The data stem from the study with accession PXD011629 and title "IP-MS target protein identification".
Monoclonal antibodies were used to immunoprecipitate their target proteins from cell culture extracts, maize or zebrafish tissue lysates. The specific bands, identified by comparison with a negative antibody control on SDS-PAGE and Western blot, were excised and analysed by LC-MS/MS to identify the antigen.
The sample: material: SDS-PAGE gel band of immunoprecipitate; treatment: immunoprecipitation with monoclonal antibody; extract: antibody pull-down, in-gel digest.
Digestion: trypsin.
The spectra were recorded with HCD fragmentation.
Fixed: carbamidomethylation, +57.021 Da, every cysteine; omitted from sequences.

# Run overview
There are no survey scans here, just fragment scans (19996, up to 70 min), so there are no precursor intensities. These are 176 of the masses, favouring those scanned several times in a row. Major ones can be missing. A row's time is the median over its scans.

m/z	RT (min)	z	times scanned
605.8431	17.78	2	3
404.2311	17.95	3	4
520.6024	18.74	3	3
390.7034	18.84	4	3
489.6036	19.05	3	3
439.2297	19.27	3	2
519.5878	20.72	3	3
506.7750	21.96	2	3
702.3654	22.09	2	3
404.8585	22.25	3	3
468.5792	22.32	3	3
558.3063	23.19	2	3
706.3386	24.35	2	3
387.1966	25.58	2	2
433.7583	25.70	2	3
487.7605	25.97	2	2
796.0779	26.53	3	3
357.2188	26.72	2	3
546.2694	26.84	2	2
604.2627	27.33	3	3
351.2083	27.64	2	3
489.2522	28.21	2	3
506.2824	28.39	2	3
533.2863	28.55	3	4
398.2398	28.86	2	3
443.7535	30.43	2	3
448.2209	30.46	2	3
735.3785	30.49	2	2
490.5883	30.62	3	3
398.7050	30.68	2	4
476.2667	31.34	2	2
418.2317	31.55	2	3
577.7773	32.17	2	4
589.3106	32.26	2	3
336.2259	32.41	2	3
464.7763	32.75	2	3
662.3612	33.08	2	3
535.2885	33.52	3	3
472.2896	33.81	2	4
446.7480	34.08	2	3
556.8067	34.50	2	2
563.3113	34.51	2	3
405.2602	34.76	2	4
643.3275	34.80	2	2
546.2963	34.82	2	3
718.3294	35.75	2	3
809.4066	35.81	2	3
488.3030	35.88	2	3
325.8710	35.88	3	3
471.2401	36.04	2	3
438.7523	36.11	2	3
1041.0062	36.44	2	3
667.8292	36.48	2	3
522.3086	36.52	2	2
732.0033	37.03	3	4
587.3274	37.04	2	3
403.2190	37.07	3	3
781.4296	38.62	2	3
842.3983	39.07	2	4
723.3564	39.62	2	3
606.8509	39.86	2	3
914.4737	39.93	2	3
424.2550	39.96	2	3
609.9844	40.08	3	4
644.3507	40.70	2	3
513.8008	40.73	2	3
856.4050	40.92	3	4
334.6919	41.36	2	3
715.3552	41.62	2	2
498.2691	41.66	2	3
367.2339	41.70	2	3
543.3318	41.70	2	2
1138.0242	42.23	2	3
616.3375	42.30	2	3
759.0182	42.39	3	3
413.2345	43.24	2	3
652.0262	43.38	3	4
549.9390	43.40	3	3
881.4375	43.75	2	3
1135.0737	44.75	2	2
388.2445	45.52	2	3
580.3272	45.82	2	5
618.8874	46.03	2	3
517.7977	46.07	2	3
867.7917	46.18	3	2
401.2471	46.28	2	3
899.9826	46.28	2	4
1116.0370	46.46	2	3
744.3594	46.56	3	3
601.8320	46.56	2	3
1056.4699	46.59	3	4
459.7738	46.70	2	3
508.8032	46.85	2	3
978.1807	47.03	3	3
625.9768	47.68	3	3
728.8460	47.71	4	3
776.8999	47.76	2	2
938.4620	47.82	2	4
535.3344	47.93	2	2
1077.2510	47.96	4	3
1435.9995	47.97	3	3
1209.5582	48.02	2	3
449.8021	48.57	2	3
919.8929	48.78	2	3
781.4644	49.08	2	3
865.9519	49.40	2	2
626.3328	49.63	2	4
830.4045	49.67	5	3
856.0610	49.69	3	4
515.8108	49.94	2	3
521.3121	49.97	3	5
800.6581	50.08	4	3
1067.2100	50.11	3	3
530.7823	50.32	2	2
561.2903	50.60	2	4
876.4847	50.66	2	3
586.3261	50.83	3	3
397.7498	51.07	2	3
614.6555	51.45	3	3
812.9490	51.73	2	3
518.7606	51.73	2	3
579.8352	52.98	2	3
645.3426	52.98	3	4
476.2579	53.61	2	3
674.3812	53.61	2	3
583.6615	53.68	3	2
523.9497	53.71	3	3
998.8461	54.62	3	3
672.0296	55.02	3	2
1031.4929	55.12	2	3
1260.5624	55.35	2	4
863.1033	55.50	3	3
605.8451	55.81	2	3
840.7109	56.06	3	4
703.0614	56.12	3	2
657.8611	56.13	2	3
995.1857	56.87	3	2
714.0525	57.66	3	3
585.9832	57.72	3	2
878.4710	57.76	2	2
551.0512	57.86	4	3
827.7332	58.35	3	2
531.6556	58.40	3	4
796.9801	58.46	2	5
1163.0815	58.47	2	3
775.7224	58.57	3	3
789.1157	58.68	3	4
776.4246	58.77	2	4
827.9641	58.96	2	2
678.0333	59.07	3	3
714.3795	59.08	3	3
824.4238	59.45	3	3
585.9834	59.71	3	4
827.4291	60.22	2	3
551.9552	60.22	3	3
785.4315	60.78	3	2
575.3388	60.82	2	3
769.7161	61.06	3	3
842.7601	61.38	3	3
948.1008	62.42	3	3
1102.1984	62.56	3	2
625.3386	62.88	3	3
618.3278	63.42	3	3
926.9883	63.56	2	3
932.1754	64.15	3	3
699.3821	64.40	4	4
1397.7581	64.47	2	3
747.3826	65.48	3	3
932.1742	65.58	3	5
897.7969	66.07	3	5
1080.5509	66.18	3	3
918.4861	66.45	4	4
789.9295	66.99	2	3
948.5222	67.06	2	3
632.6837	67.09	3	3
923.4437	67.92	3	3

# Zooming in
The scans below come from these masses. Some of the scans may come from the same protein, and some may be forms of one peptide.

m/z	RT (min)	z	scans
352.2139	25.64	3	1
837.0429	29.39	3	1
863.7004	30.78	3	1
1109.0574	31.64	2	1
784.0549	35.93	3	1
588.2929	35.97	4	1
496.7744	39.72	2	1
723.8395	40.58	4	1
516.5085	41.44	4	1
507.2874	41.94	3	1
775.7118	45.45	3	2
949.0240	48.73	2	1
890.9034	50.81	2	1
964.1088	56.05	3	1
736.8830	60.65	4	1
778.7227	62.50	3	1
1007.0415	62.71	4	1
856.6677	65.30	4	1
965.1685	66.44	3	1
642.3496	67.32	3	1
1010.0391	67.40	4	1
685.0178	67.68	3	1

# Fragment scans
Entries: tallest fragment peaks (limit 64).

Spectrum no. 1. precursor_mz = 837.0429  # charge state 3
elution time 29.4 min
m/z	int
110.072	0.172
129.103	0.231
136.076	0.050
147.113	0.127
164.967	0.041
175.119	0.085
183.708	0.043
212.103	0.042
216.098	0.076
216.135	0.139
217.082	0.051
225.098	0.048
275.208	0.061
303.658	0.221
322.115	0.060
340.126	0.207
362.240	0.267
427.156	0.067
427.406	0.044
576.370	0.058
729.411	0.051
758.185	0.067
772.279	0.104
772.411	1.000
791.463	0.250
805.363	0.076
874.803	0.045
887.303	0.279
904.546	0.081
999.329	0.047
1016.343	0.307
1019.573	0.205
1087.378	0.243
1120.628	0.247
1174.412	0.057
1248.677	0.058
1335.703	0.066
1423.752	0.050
Peptide candidates:
1. DSHSSEEDEASSQTDLSQTISKK (prob. 99%)
Ions assigned:
| m/z | ion |
|---|---|
| 147.113 | y1 |
| 275.208 | y2 |
| 362.240 | y3 |
| 576.370 | y5 |
| 791.463 | y7 |
| 904.546 | y8 |
| 1019.573 | y9 |
| 1120.628 | y10 |
| 1248.677 | y11 |
| 1335.703 | y12 |
| 340.126 | b3 |
| 427.156 | b4 |
| 322.115 | b6++ |
| 772.279 | b7 |
| 887.303 | b8 |
| 1016.343 | b9 |
| 1087.378 | b10 |
| 1174.412 | b11 |
| 129.103 | y1-H2O |
| 216.098 | internal SQ |
| 216.135 | internal SK |
| 217.082 | internal SE |
| 225.098 | internal SH |
| 110.072 | imm H |

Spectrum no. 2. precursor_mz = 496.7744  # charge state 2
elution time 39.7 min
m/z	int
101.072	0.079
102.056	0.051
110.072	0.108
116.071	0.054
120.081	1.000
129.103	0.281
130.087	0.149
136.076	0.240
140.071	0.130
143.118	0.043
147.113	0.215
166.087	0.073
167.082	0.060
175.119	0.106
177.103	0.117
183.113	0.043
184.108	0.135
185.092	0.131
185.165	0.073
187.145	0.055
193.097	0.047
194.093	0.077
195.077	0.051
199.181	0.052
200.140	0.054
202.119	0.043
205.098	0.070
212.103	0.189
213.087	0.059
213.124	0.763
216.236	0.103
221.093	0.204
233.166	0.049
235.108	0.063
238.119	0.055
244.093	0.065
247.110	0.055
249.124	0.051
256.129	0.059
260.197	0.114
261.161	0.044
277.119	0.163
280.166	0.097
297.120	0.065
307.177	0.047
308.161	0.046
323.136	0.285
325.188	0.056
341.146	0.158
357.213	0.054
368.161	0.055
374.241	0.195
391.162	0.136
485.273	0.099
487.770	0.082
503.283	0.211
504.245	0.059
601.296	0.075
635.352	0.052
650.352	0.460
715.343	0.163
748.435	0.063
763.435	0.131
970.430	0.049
Peptide candidates:
1. QTIFENLK (prob. 99%)
Ions assigned:
| m/z | ion |
|---|---|
| 147.113 | y1 |
| 260.197 | y2 |
| 374.241 | y3 |
| 503.283 | y4 |
| 650.352 | y5 |
| 763.435 | y6 |
| 129.103 | y1-H2O |
| 130.087 | y1-NH3 |
| 357.213 | y3-NH3 |
| 485.273 | y4-H2O |
| 212.103 | b2-H2O |
| 213.087 | b2-NH3 |
| 325.188 | b3-H2O |
| 601.296 | b5-H2O |
| 715.343 | b6-H2O |
| 101.072 | a1 |
| 202.119 | a2 |
| 487.770 | p-H2O++ |
| 233.166 | internal IF-CO |
| 244.093 | internal EN |
| 249.124 | internal FE-CO |
| 261.161 | internal IF |
| 277.119 | internal FE |
| 391.162 | internal FEN |
| 504.245 | internal IFEN |
| 102.056 | imm E |
| 120.081 | imm F |

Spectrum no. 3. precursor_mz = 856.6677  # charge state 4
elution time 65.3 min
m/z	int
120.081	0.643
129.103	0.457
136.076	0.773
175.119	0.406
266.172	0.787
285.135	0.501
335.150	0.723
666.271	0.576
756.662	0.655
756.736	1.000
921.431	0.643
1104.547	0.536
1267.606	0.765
Peptide candidates:
1. FHFM(ox)SPPPAQSM(ox)VQALELLYALGGLDKDCR (prob. 60%)
Ions assigned:
| m/z | ion |
|---|---|
| 175.119 | y1 |
| 335.150 | y2 |
| 1104.547 | y10 |
| 1267.606 | y11 |
| 285.135 | b2 |
| 666.271 | b5 |
| 120.081 | imm F |
| 136.076 | imm Y |

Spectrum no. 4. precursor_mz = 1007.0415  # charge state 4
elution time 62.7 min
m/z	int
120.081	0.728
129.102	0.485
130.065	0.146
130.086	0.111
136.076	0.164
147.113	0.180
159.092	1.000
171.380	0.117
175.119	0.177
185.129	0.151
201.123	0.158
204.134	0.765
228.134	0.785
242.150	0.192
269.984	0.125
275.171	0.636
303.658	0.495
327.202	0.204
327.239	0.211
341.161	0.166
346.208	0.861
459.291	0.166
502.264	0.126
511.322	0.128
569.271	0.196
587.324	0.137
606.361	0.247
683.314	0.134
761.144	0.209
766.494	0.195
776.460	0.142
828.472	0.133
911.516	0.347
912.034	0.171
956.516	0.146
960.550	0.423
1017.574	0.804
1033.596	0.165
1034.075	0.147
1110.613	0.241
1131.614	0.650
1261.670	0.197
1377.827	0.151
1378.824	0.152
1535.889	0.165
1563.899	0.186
Peptide candidates:
1. LNVAIVRPSIVGASWKEPFPGWIDNFNGPSGLFIAAGK (prob. 90%)
Ions assigned:
| m/z | ion |
|---|---|
| 147.113 | y1 |
| 204.134 | y2 |
| 275.171 | y3 |
| 346.208 | y4 |
| 459.291 | y5 |
| 606.361 | y6 |
| 776.460 | y8 |
| 960.550 | y10 |
| 1017.574 | y11 |
| 1131.614 | y12 |
| 228.134 | b2 |
| 327.202 | b3 |
| 511.322 | b5 |
| 766.494 | b7 |
| 1377.827 | b14 |
| 1563.899 | b15 |
| 129.102 | y1-H2O |
| 130.086 | y1-NH3 |
| 185.129 | internal AI |
| 201.123 | internal SI |
| 341.161 | internal PGW |
| 502.264 | internal KEPF |
| 569.271 | internal PGWID |
| 683.314 | internal PGWIDN |
| 120.081 | imm F |
| 159.092 | imm W |
| 1378.824 | b14 isotope |

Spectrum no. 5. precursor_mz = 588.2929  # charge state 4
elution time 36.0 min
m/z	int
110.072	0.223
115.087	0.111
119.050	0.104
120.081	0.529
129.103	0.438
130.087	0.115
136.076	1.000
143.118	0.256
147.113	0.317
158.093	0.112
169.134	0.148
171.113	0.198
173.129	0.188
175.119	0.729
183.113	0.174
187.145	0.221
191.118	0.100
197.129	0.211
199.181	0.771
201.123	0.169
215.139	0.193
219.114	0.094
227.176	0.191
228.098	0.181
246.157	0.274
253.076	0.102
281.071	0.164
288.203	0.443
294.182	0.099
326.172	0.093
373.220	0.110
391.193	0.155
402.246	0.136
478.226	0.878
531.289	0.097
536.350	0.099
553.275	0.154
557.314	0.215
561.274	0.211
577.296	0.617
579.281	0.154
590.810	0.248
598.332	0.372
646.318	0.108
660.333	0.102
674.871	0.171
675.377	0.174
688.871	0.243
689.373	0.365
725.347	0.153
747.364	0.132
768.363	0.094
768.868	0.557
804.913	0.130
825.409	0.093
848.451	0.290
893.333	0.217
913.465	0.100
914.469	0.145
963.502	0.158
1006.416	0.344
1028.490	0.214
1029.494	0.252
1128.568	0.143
Peptide candidates:
1. KPVVTFQAHDGPVYSM(ox)VSTDR (prob. 90%)
Ions assigned:
| m/z | ion |
|---|---|
| 175.119 | y1 |
| 391.193 | y3 |
| 478.226 | y4 |
| 577.296 | y5 |
| 590.810 | b11++ |
| 688.871 | b13++ |
| 158.093 | y1-NH3 |
| 660.333 | y6-CH4SO |
| 747.364 | y7-CH4SO |
| 804.913 | b15-H2O++ |
| 110.072 | imm H |
| 120.081 | imm F |
| 136.076 | imm Y |
| 689.373 | b13++ isotope |

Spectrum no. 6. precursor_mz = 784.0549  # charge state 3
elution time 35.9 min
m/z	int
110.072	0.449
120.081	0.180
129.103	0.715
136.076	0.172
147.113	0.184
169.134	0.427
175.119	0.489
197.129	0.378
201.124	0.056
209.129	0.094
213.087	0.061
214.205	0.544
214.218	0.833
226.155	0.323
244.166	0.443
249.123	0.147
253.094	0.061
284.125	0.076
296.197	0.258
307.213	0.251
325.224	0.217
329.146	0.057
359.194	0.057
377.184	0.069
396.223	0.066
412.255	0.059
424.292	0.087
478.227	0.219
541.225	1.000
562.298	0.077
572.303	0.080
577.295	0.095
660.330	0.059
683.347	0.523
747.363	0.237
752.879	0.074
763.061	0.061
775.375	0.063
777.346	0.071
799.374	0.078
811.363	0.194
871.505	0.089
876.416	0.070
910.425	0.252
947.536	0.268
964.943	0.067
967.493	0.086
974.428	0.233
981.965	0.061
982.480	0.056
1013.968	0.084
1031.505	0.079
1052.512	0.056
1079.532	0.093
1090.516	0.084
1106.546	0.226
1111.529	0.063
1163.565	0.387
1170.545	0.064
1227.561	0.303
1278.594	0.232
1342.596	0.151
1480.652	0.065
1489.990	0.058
The same neutral mass as scan 5, at another charge and at about the same time. Recurring here: that scan's y1, y4 and y5.
Peptide candidates:
1. KPVVTFQAHDGPVYSM(ox)VSTDR (prob. 99%)
Ions assigned:
| m/z | ion |
|---|---|
| 175.119 | y1 |
| 478.227 | y4 |
| 577.295 | y5 |
| 811.363 | y7 |
| 974.428 | y8 |
| 1170.545 | y10 |
| 1227.561 | y11 |
| 1342.596 | y12 |
| 1111.529 | y20++ |
| 226.155 | b2 |
| 325.224 | b3 |
| 424.292 | b4 |
| 871.505 | b8 |
| 562.298 | b10++ |
| 660.330 | y6-CH4SO |
| 747.363 | y7-CH4SO |
| 910.425 | y8-CH4SO |
| 1106.546 | y10-CH4SO |
| 1163.565 | y11-CH4SO |
| 1278.594 | y12-CH4SO |
| 1079.532 | y20-CH4SO++ |
| 209.129 | b2-NH3 |
| 307.213 | b3-H2O |
| 296.197 | internal PVV |
| 377.184 | internal TFQ |
| 110.072 | imm H |
| 120.081 | imm F |
| 136.076 | imm Y |

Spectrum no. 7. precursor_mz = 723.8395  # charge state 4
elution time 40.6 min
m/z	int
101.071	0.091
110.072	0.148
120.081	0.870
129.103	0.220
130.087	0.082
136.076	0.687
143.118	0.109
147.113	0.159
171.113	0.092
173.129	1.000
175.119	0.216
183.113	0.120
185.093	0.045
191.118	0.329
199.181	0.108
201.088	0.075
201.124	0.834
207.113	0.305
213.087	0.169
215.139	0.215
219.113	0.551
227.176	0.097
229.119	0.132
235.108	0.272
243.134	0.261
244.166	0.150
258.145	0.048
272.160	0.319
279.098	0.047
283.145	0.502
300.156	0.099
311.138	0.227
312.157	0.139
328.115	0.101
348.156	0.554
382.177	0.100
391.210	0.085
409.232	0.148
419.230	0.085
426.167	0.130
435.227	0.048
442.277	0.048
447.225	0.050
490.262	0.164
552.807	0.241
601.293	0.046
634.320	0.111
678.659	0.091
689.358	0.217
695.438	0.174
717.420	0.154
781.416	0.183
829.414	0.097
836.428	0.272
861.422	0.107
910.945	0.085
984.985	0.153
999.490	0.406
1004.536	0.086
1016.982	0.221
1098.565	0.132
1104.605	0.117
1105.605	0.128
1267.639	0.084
Peptide candidates:
1. TVAYFYDPDVGNFHYGAGHPM(ox)KPHR (prob. 90%)
Ions assigned:
| m/z | ion |
|---|---|
| 175.119 | y1 |
| 409.232 | y3 |
| 781.416 | y6 |
| 391.210 | y6++ |
| 910.945 | y16++ |
| 1016.982 | y18++ |
| 201.124 | b2 |
| 272.160 | b3 |
| 435.227 | b4 |
| 717.420 | y6-CH4SO |
| 984.985 | y18-CH4SO++ |
| 183.113 | b2-H2O |
| 173.129 | a2 |
| 244.166 | a3 |
| 312.157 | internal PDV |
| 328.115 | internal DPD |
| 382.177 | internal AYF |
| 426.167 | internal FYD |
| 110.072 | imm H |
| 120.081 | imm F |
| 136.076 | imm Y |
Apparently also in the isolation window: FAEVYFAQSQQK [z=2] - y1 147.113, b2 219.113, b3 348.156, b4 447.225, y4 490.262, y6 689.358, y7 836.428, y8 999.490, y9 1098.565

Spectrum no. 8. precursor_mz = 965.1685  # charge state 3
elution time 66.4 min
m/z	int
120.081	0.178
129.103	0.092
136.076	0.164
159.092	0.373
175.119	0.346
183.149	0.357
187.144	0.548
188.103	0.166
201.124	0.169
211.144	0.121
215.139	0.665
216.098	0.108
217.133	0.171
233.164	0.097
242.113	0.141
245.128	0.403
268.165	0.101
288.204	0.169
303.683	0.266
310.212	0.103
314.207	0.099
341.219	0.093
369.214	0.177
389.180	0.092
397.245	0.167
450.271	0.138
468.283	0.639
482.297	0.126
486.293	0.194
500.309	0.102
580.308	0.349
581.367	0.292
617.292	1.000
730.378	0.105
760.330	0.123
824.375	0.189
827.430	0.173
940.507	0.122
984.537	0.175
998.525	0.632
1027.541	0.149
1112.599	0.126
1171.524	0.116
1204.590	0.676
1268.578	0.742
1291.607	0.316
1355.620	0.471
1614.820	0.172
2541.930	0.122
Peptide candidates:
1. TIVTALPGSFLDPLLSPSLM(ox)EDYELR (prob. 90%)
Ions assigned:
| m/z | ion |
|---|---|
| 175.119 | y1 |
| 288.204 | y2 |
| 580.308 | y4 |
| 824.375 | y6 |
| 1171.524 | y9 |
| 1268.578 | y10 |
| 1355.620 | y11 |
| 1204.590 | y21++ |
| 215.139 | b2 |
| 314.207 | b3 |
| 486.293 | b5 |
| 397.245 | b4-H2O |
| 468.283 | b5-H2O |
| 581.367 | b6-H2O |
| 187.144 | a2 |
| 183.149 | internal LP-CO |
| 201.124 | internal VT |
| 211.144 | internal LP |
| 242.113 | internal PGS |
| 268.165 | internal LPG |
| 389.180 | internal PGSF |
| 617.292 | internal PGSFLD |
| 120.081 | imm F |
| 136.076 | imm Y |

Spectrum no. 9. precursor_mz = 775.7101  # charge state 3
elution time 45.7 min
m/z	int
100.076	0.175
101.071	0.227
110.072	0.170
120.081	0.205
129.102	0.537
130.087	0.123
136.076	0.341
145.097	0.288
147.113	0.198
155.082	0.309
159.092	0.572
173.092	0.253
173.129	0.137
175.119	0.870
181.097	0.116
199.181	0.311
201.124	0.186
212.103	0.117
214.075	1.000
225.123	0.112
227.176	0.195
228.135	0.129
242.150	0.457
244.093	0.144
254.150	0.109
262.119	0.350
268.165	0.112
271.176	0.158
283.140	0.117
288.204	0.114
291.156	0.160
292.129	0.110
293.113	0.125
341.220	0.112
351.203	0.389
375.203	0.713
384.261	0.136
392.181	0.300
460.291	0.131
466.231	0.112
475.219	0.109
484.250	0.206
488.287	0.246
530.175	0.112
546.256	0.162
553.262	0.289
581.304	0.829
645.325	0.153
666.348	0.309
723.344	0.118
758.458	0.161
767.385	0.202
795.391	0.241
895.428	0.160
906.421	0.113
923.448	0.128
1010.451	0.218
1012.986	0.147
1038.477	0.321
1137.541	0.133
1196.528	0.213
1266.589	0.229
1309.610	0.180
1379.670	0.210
Peptide candidates:
1. ATQDSDTVKLEVDQELSN(deam)GFK (prob. 99%)
Ions assigned:
| m/z | ion |
|---|---|
| 147.113 | y1 |
| 351.203 | y3 |
| 466.231 | y4 |
| 553.262 | y5 |
| 666.348 | y6 |
| 795.391 | y7 |
| 923.448 | y8 |
| 1038.477 | y9 |
| 1137.541 | y10 |
| 1266.589 | y11 |
| 1379.670 | y12 |
| 1012.986 | y18++ |
| 173.092 | b2 |
| 129.102 | y1-H2O |
| 130.087 | y1-NH3 |
| 906.421 | y8-NH3 |
| 155.082 | b2-H2O |
| 283.140 | b3-H2O |
| 145.097 | a2 |
| 101.071 | imm Q |
| 120.081 | imm F |

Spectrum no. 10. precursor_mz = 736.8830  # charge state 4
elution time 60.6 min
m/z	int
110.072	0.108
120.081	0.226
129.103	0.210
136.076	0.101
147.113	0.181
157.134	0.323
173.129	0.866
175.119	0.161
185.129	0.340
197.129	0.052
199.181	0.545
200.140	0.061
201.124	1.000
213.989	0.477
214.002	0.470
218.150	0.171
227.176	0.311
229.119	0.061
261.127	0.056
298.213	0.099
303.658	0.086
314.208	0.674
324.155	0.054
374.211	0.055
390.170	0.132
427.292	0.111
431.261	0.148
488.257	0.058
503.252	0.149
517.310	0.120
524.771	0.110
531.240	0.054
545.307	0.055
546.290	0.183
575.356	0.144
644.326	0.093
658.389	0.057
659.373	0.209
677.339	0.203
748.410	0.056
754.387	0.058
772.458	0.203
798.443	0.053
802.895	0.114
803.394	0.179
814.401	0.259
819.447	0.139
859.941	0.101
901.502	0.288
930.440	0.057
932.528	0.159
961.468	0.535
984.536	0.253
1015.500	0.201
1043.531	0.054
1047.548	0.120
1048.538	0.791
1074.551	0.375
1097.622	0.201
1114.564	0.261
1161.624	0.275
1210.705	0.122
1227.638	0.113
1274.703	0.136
Peptide candidates:
1. LALSEEDKEVIIDSTNIIFHCAATVR (prob. 90%)
Ions assigned:
| m/z | ion |
|---|---|
| 175.119 | y1 |
| 517.310 | y5 |
| 677.339 | y6 |
| 814.401 | y7 |
| 961.468 | y8 |
| 1074.551 | y9 |
| 802.895 | y14++ |
| 185.129 | b2 |
| 298.213 | b3 |
| 1015.500 | b9 |
| 1114.564 | b10 |
| 1227.638 | b11 |
| 157.134 | a2 |
| 110.072 | imm H |
| 120.081 | imm F |
| 803.394 | y14++ isotope |

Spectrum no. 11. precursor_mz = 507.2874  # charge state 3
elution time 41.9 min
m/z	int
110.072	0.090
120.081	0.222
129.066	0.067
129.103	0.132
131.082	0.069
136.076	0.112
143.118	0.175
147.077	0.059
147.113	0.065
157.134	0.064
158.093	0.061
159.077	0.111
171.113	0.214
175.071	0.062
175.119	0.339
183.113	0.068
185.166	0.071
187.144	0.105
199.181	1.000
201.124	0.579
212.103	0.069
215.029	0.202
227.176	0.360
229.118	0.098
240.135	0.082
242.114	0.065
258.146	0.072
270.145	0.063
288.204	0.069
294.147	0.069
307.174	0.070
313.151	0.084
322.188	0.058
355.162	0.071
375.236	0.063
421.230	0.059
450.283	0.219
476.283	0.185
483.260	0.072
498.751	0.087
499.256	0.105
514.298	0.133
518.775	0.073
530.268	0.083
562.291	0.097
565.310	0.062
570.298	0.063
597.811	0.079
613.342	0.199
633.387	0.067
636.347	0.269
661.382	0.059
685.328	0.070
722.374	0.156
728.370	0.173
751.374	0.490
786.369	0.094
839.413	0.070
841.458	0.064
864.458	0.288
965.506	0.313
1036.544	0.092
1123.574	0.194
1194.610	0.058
Peptide candidates:
1. LIVASATLDADKFR (prob. 99%)
Ions assigned:
| m/z | ion |
|---|---|
| 175.119 | y1 |
| 322.188 | y2 |
| 450.283 | y3 |
| 565.310 | y4 |
| 636.347 | y5 |
| 751.374 | y6 |
| 864.458 | y7 |
| 965.506 | y8 |
| 483.260 | y8++ |
| 1036.544 | y9 |
| 518.775 | y9++ |
| 1123.574 | y10 |
| 562.291 | y10++ |
| 1194.610 | y11 |
| 597.811 | y11++ |
| 227.176 | b2 |
| 158.093 | y1-NH3 |
| 199.181 | a2 |
| 131.082 | internal AS-CO |
| 143.118 | internal VA-CO |
| 159.077 | internal AS |
| 171.113 | internal VA |
| 201.124 | internal LD-CO |
| 229.118 | internal LD |
| 240.135 | internal VAS-H2O |
| 258.146 | internal VAS |
| 120.081 | imm F |

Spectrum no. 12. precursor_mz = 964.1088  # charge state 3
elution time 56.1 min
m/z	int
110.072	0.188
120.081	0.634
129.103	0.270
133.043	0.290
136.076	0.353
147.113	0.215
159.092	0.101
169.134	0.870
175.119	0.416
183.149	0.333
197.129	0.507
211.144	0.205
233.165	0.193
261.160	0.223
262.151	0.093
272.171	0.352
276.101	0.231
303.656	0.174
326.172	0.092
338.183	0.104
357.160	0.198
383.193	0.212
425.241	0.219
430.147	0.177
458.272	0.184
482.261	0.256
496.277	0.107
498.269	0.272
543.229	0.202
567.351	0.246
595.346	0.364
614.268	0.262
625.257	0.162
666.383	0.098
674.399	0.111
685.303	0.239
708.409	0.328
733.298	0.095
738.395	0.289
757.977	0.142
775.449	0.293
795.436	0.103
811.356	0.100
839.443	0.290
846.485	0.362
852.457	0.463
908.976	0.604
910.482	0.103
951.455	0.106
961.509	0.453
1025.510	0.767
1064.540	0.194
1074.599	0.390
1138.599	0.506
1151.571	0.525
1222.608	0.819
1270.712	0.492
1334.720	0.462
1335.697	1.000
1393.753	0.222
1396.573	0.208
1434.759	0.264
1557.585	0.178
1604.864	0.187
Peptide candidates:
1. MQM(diox)FQLHGDEFCPVLDATFVM(ox)VAR (prob. 25%)
2. M(diox)QMFQLHGDEFCPVLDATFVM(ox)VAR (prob. 15%)
The doubt is over which residue is modified.
Ions assigned under the best match:
| m/z | ion |
|---|---|
| 175.119 | y1 |
| 738.395 | y6 |
| 839.443 | y7 |
| 910.482 | y8 |
| 1025.510 | y9 |
| 1138.599 | y10 |
| 1334.720 | y12 |
| 811.356 | b6 |
| 625.257 | b10++ |
| 1396.573 | b11 |
| 674.399 | y6-CH4SO |
| 775.449 | y7-CH4SO |
| 846.485 | y8-CH4SO |
| 961.509 | y9-CH4SO |
| 1074.599 | y10-CH4SO |
| 1270.712 | y12-CH4SO |
| 357.160 | internal CPV |
| 425.241 | internal PVLD |
| 496.277 | internal PVLDA |
| 110.072 | imm H |
| 120.081 | imm F |
| 133.043 | imm C(cam) |

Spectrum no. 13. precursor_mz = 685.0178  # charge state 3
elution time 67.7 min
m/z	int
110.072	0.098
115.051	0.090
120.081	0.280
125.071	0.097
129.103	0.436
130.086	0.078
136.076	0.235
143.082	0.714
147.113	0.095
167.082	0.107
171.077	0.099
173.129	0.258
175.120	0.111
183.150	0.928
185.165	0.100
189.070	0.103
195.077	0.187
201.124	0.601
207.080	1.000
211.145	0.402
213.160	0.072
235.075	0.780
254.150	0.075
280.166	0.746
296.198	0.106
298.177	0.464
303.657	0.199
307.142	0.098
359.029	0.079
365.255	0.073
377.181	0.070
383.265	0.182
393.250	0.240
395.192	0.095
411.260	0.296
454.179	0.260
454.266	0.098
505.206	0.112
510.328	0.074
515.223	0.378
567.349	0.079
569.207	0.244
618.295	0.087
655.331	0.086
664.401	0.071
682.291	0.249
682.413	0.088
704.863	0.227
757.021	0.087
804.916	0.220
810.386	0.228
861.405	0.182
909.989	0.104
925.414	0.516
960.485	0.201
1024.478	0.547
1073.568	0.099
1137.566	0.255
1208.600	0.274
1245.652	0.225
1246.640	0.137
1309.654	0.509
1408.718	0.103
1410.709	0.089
Peptide candidates:
1. M(ox)SPLSIVTALVDKIDM(ox)CK (prob. 99%)
Ions assigned:
| m/z | ion |
|---|---|
| 147.113 | y1 |
| 307.142 | y2 |
| 454.179 | y3 |
| 569.207 | y4 |
| 682.291 | y5 |
| 810.386 | y6 |
| 925.414 | y7 |
| 1024.478 | y8 |
| 1137.566 | y9 |
| 1208.600 | y10 |
| 1309.654 | y11 |
| 655.331 | y11++ |
| 1408.718 | y12 |
| 704.863 | y12++ |
| 804.916 | y14++ |
| 909.989 | y16++ |
| 235.075 | b2 |
| 129.103 | y1-H2O |
| 130.086 | y1-NH3 |
| 505.206 | y4-CH4SO |
| 618.295 | y5-CH4SO |
| 960.485 | y8-CH4SO |
| 1073.568 | y9-CH4SO |
| 1245.652 | y11-CH4SO |
| 171.077 | b2-CH4SO |
| 207.080 | a2 |
| 280.166 | internal SPL-H2O |
| 298.177 | internal SPL |
| 411.260 | internal PLSI |
| 510.328 | internal PLSIV |

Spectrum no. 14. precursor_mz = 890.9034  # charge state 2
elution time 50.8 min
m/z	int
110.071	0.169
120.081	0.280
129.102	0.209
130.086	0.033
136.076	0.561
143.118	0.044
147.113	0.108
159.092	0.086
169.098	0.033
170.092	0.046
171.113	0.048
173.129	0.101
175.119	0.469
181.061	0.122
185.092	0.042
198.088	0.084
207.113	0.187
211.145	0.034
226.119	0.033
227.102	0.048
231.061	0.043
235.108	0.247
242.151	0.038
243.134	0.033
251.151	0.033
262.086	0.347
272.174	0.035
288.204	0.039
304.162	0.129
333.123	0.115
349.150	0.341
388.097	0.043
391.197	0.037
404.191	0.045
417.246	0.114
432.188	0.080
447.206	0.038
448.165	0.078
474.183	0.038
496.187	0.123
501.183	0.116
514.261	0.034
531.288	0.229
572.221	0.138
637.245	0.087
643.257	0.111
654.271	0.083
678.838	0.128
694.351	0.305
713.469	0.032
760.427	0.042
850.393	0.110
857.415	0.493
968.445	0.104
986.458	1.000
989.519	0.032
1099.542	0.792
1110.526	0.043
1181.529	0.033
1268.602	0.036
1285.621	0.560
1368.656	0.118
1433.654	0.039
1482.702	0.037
Peptide candidates:
1. YANM(ox)WLEYYNLER (prob. 99%)
Ions assigned:
| m/z | ion |
|---|---|
| 175.119 | y1 |
| 304.162 | y2 |
| 417.246 | y3 |
| 531.288 | y4 |
| 694.351 | y5 |
| 857.415 | y6 |
| 986.458 | y7 |
| 1099.542 | y8 |
| 1285.621 | y9 |
| 235.108 | b2 |
| 349.150 | b3 |
| 496.187 | b4 |
| 514.261 | y4-NH3 |
| 968.445 | y7-H2O |
| 1268.602 | y9-NH3 |
| 1368.656 | y10-CH4SO |
| 1482.702 | y11-CH4SO |
| 432.188 | b4-CH4SO |
| 207.113 | a2 |
| 243.134 | internal LE |
| 262.086 | internal NM(ox) |
| 333.123 | internal ANM(ox) |
| 391.197 | internal YNL |
| 447.206 | internal M(ox)WL |
| 448.165 | internal NM(ox)W |
| 136.076 | imm Y |
| 159.092 | imm W |

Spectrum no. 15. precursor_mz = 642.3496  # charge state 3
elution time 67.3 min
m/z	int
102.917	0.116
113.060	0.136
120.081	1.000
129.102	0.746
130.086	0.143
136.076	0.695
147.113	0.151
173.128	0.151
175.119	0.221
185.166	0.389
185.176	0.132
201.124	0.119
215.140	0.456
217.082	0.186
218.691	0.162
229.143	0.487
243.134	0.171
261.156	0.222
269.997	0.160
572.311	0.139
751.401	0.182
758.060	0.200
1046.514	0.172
Peptide candidates: no peptide assigned

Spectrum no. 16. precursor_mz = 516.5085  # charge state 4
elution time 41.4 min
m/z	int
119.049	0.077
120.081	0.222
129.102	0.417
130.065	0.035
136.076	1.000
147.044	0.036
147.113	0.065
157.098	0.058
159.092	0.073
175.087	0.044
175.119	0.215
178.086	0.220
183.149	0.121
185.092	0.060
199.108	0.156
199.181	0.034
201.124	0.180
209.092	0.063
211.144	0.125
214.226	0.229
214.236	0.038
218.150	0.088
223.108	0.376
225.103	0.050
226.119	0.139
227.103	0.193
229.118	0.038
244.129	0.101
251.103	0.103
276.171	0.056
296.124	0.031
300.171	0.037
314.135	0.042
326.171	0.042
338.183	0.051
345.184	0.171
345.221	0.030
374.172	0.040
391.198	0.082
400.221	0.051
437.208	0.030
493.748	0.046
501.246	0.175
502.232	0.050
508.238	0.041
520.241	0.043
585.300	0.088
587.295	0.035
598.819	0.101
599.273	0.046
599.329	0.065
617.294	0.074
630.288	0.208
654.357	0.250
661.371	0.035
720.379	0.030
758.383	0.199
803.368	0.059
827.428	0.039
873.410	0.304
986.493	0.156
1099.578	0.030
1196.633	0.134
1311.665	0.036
Peptide candidates:
1. YSPEFKDPLIDKEYYR (prob. 99%)
Ions assigned:
| m/z | ion |
|---|---|
| 175.119 | y1 |
| 338.183 | y2 |
| 501.246 | y3 |
| 630.288 | y4 |
| 758.383 | y5 |
| 873.410 | y6 |
| 437.208 | y6++ |
| 986.493 | y7 |
| 493.748 | y7++ |
| 1099.578 | y8 |
| 1196.633 | y9 |
| 598.819 | y9++ |
| 1311.665 | y10 |
| 720.379 | y11++ |
| 251.103 | b2 |
| 587.295 | b10-NH3++ |
| 223.108 | a2 |
| 157.098 | internal SP-CO |
| 183.149 | internal PL-CO |
| 185.092 | internal SP |
| 199.108 | internal PE-CO |
| 201.124 | internal ID-CO |
| 209.092 | internal PE-H2O |
| 211.144 | internal PL |
| 227.103 | internal PE |
| 229.118 | internal ID |
| 244.129 | internal KD |
| 276.171 | internal FK |
| 296.124 | internal SPE-H2O |
| 314.135 | internal SPE |
| 326.171 | internal DPL |
| 374.172 | internal PEF |
| 391.198 | internal FKD |
| 520.241 | internal EFKD |
| 617.294 | internal PEFKD |
| 120.081 | imm F |
| 136.076 | imm Y |

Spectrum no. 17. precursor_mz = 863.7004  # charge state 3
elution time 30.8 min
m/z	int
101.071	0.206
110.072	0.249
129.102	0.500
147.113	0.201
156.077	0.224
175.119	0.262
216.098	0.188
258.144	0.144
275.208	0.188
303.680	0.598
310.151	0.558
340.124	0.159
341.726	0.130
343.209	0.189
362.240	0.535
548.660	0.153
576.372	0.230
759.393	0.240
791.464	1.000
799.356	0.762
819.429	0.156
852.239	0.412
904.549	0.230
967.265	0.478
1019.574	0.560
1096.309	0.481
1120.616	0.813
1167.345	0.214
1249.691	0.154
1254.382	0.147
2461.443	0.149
Against scan 1, the neutral mass is about 79.97 Da heavier. The peaks in common include that scan's y1, y2, y3, y5, y7, y8, y9 and y10. Moved by the same mass: that scan's b7 to 852.239, b8 to 967.265, b9 to 1096.309, b10 to 1167.345, b11 to 1254.382.
Peptide candidates:
1. DSHS(ph)SEEDEASSQTDLSQTISKK (prob. 55%)
2. DSHSS(ph)EEDEASSQTDLSQTISKK (prob. 40%)
The doubt is over which residue is modified.
Ions assigned under the best match:
| m/z | ion |
|---|---|
| 147.113 | y1 |
| 275.208 | y2 |
| 362.240 | y3 |
| 576.372 | y5 |
| 791.464 | y7 |
| 904.549 | y8 |
| 1019.574 | y9 |
| 1120.616 | y10 |
| 340.124 | b3 |
| 852.239 | b7 |
| 967.265 | b8 |
| 1096.309 | b9 |
| 548.660 | b9++ |
| 1167.345 | b10 |
| 1254.382 | b11 |
| 129.102 | y1-H2O |
| 216.098 | internal SQ |
| 101.071 | imm Q |
| 110.072 | imm H |

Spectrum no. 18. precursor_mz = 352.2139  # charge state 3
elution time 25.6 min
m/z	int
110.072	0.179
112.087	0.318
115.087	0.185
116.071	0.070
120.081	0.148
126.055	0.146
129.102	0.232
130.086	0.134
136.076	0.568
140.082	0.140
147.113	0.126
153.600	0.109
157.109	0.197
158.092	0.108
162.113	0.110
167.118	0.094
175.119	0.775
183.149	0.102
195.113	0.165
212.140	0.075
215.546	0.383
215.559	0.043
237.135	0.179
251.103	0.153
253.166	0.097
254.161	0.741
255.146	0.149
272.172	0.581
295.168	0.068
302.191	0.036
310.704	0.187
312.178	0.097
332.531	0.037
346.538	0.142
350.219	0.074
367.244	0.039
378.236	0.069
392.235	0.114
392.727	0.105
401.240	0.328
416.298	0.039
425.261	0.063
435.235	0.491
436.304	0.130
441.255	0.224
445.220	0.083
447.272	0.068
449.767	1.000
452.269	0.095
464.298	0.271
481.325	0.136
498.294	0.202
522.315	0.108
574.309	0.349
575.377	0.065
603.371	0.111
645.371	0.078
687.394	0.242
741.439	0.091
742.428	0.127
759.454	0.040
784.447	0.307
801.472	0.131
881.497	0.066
Peptide candidates:
1. RPPLRYPR (prob. 99%)
Ions assigned:
| m/z | ion |
|---|---|
| 175.119 | y1 |
| 272.172 | y2 |
| 435.235 | y3 |
| 801.472 | y6 |
| 401.240 | y6++ |
| 449.767 | y7++ |
| 254.161 | b2 |
| 464.298 | b4 |
| 310.704 | b5++ |
| 392.235 | b6++ |
| 157.109 | y1-H2O |
| 158.092 | y1-NH3 |
| 255.146 | y2-NH3 |
| 574.309 | y4-NH3 |
| 687.394 | y5-NH3 |
| 784.447 | y6-NH3 |
| 392.727 | y6-NH3++ |
| 881.497 | y7-NH3 |
| 441.255 | y7-NH3++ |
| 237.135 | b2-NH3 |
| 447.272 | b4-NH3 |
| 603.371 | b5-NH3 |
| 302.191 | b5-NH3++ |
| 436.304 | a4 |
| 346.538 | p-NH3+++ |
| 167.118 | internal PP-CO |
| 195.113 | internal PP |
| 367.244 | internal PLR |
| 112.087 | imm R-NH3 |
| 136.076 | imm Y |

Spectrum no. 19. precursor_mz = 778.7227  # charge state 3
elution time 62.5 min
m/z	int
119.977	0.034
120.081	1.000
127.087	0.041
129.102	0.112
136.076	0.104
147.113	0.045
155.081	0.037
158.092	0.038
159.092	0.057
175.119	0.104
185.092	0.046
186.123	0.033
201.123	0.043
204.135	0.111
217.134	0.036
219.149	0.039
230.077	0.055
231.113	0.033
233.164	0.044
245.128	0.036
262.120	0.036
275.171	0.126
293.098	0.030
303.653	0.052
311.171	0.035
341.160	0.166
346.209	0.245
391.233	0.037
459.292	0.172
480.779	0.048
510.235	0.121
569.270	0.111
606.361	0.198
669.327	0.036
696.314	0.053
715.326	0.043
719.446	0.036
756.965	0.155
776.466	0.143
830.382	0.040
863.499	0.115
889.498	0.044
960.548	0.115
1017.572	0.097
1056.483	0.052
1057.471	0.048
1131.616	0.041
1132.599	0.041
Compared with scan 4, the neutral mass is about 1690.99 Da lighter. The peaks in common include that scan's y3, y4, y5, y6, y8, y10, y11 and y12.
Peptide candidates:
1. EPFPGWIDNFNGPSGLFIAAGK (prob. 90%)
2. EPFPGWIDNFNGPSGIFIAAGK (prob. 10%)
I/L variants: identical fragment masses.
Ions assigned under the best match:
| m/z | ion |
|---|---|
| 147.113 | y1 |
| 204.135 | y2 |
| 275.171 | y3 |
| 346.209 | y4 |
| 459.292 | y5 |
| 606.361 | y6 |
| 719.446 | y7 |
| 776.466 | y8 |
| 863.499 | y9 |
| 960.548 | y10 |
| 480.779 | y10++ |
| 1017.572 | y11 |
| 1131.616 | y12 |
| 1056.483 | b9 |
| 129.102 | y1-H2O |
| 186.123 | y2-H2O |
| 510.235 | b5-H2O |
| 696.314 | b6-H2O |
| 127.087 | internal PG-CO |
| 155.081 | internal PG |
| 185.092 | internal PS |
| 217.134 | internal PF-CO |
| 230.077 | internal DN |
| 245.128 | internal PF |
| 262.120 | internal NF |
| 341.160 | internal PGW |
| 569.270 | internal PGWID |
| 120.081 | imm F |
| 159.092 | imm W |

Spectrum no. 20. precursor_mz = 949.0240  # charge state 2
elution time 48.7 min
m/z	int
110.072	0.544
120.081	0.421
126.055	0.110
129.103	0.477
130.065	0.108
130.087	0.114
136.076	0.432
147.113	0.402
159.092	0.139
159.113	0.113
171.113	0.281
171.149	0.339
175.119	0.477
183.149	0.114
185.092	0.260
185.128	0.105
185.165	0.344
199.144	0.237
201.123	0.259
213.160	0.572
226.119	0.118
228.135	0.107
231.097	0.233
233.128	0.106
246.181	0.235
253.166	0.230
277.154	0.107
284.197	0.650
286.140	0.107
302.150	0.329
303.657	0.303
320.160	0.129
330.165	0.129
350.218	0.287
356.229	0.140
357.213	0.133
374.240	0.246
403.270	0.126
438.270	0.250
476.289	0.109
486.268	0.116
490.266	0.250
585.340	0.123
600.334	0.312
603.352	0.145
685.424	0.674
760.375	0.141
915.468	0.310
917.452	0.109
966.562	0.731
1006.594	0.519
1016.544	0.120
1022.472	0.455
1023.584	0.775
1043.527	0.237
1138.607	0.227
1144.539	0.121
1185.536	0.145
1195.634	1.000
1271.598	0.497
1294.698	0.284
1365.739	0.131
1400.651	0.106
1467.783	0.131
Peptide candidates:
1. VLAFTAVGDGPPSPTIQVK (prob. 99%)
Ions assigned:
| m/z | ion |
|---|---|
| 147.113 | y1 |
| 246.181 | y2 |
| 374.240 | y3 |
| 685.424 | y6 |
| 966.562 | y9 |
| 1023.584 | y10 |
| 1138.607 | y11 |
| 1195.634 | y12 |
| 1294.698 | y13 |
| 1365.739 | y14 |
| 213.160 | b2 |
| 284.197 | b3 |
| 603.352 | b6 |
| 129.103 | y1-H2O |
| 130.087 | y1-NH3 |
| 356.229 | y3-H2O |
| 357.213 | y3-NH3 |
| 585.340 | b6-H2O |
| 185.165 | a2 |
| 171.113 | internal AV |
| 185.092 | internal PS |
| 185.128 | internal LA |
| 228.135 | internal QV |
| 286.140 | internal SPT |
| 302.150 | internal AFT-H2O |
| 320.160 | internal AFT |
| 120.081 | imm F |

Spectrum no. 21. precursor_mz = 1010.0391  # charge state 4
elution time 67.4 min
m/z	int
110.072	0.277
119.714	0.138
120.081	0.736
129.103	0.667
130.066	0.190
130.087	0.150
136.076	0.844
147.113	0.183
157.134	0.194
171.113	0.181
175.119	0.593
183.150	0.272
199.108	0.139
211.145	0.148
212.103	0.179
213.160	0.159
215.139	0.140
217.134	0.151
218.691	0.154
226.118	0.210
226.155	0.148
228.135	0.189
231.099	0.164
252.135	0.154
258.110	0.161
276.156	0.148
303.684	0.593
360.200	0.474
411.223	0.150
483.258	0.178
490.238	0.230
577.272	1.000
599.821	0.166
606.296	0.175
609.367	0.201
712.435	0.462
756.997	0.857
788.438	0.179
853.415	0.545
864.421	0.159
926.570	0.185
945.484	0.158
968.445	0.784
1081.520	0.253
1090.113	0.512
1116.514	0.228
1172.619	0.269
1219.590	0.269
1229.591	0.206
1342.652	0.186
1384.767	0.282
Peptide candidates:
1. KPQEPPISLLLLLQNQHTQPFASLNFLDYISSNNR isolated at M+1 (prob. 90%)
Ions assigned:
| m/z | ion |
|---|---|
| 175.119 | y1 |
| 490.238 | y4 |
| 577.272 | y5 |
| 853.415 | y7 |
| 968.445 | y8 |
| 1081.520 | y9 |
| 1342.652 | y11 |
| 226.155 | b2 |
| 483.258 | b4 |
| 1090.113 | b19++ |
| 606.296 | y10-NH3++ |
| 183.150 | internal PI-CO |
| 211.145 | internal PI |
| 226.118 | internal PQ |
| 228.135 | internal LN |
| 258.110 | internal QE |
| 110.072 | imm H |
| 120.081 | imm F |
| 136.076 | imm Y |

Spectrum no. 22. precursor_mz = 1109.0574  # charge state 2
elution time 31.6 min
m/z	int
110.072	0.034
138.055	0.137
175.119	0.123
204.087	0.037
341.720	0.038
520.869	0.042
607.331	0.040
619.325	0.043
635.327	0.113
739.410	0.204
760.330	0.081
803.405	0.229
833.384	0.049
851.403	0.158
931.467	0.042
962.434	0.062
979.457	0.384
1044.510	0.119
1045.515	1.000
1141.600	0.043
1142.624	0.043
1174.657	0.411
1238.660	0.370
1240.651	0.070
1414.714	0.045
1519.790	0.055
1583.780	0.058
Peptide candidates:
1. LQQQHSEQPPLQPSPVM(ox)TR (prob. 90%)
Ions assigned:
| m/z | ion |
|---|---|
| 175.119 | y1 |
| 619.325 | y5 |
| 803.405 | y7 |
| 931.467 | y8 |
| 1141.600 | y10 |
| 1238.660 | y11 |
| 635.327 | b5 |
| 851.403 | b7 |
| 979.457 | b8 |
| 1414.714 | b12 |
| 739.410 | y7-CH4SO |
| 1174.657 | y11-CH4SO |
| 833.384 | b7-H2O |
| 962.434 | b8-NH3 |
| 607.331 | a5 |
| 110.072 | imm H |

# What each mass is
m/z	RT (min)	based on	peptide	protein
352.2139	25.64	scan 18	RPPLRYPR	TOR1AIP1
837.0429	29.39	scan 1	DSHSSEEDEASSQTDLSQTISKK	TOR1AIP1
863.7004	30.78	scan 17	DSHS(ph)SEEDEASSQTDLSQTISKK (site uncertain)	TOR1AIP1
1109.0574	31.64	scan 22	LQQQHSEQPPLQPSPVM(ox)TR	TOR1AIP1
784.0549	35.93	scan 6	KPVVTFQAHDGPVYSM(ox)VSTDR	THOC6
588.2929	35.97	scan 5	KPVVTFQAHDGPVYSM(ox)VSTDR	THOC6
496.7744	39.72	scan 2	QTIFENLK	HDAC3
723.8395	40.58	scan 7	TVAYFYDPDVGNFHYGAGHPM(ox)KPHR	HDAC3
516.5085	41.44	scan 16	YSPEFKDPLIDKEYYR	MRPS7
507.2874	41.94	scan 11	LIVASATLDADKFR	DHX35
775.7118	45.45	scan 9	ATQDSDTVKLEVDQELSN(deam)GFK	TOR1AIP1
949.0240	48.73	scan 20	VLAFTAVGDGPPSPTIQVK	PTPRF
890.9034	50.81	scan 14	YANM(ox)WLEYYNLER	SART3
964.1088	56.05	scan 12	MQM(diox)FQLHGDEFCPVLDATFVM(ox)VAR (only a guess)	ACOT9, if the peptide is right
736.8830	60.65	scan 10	LALSEEDKEVIIDSTNIIFHCAATVR	FAR1
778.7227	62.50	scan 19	EPFPGWIDNFNGPSGLFIAAGK	FAR1
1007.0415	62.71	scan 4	LNVAIVRPSIVGASWKEPFPGWIDNFNGPSGLFIAAGK	FAR1
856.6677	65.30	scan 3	FHFM(ox)SPPPAQSM(ox)VQALELLYALGGLDKDCR (uncertain)	DHX35, if the peptide is right
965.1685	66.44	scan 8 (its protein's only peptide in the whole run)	TIVTALPGSFLDPLLSPSLM(ox)EDYELR	EFR3A (rests on one peptide)
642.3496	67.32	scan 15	unknown	-
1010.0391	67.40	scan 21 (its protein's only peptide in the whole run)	KPQEPPISLLLLLQNQHTQPFASLNFLDYISSNNR isolated at M+1	MED13L (rests on one peptide)
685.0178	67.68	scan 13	M(ox)SPLSIVTALVDKIDM(ox)CK	ACOT9

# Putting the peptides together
- Scans 1, 9, 17, 18 and 22: 4 peptides of Torsin-1A-interacting protein 1 (TOR1AIP1, Q5JTV8, Homo sapiens). These scans cover residues 130-148, 153-175, 195-202 and 450-470 of its 583 residues.
- Scans 2 and 7: 2 peptides of Histone deacetylase 3 (HDAC3, O15379, Homo sapiens). These scans cover residues 4-28 and 360-367 of its 428 residues.
- Scans 4, 10 and 19: 3 peptides of Fatty acyl-CoA reductase 1 (FAR1, Q8WVX9, Homo sapiens). These scans cover residues 91-116 and 222-259 of its 515 residues.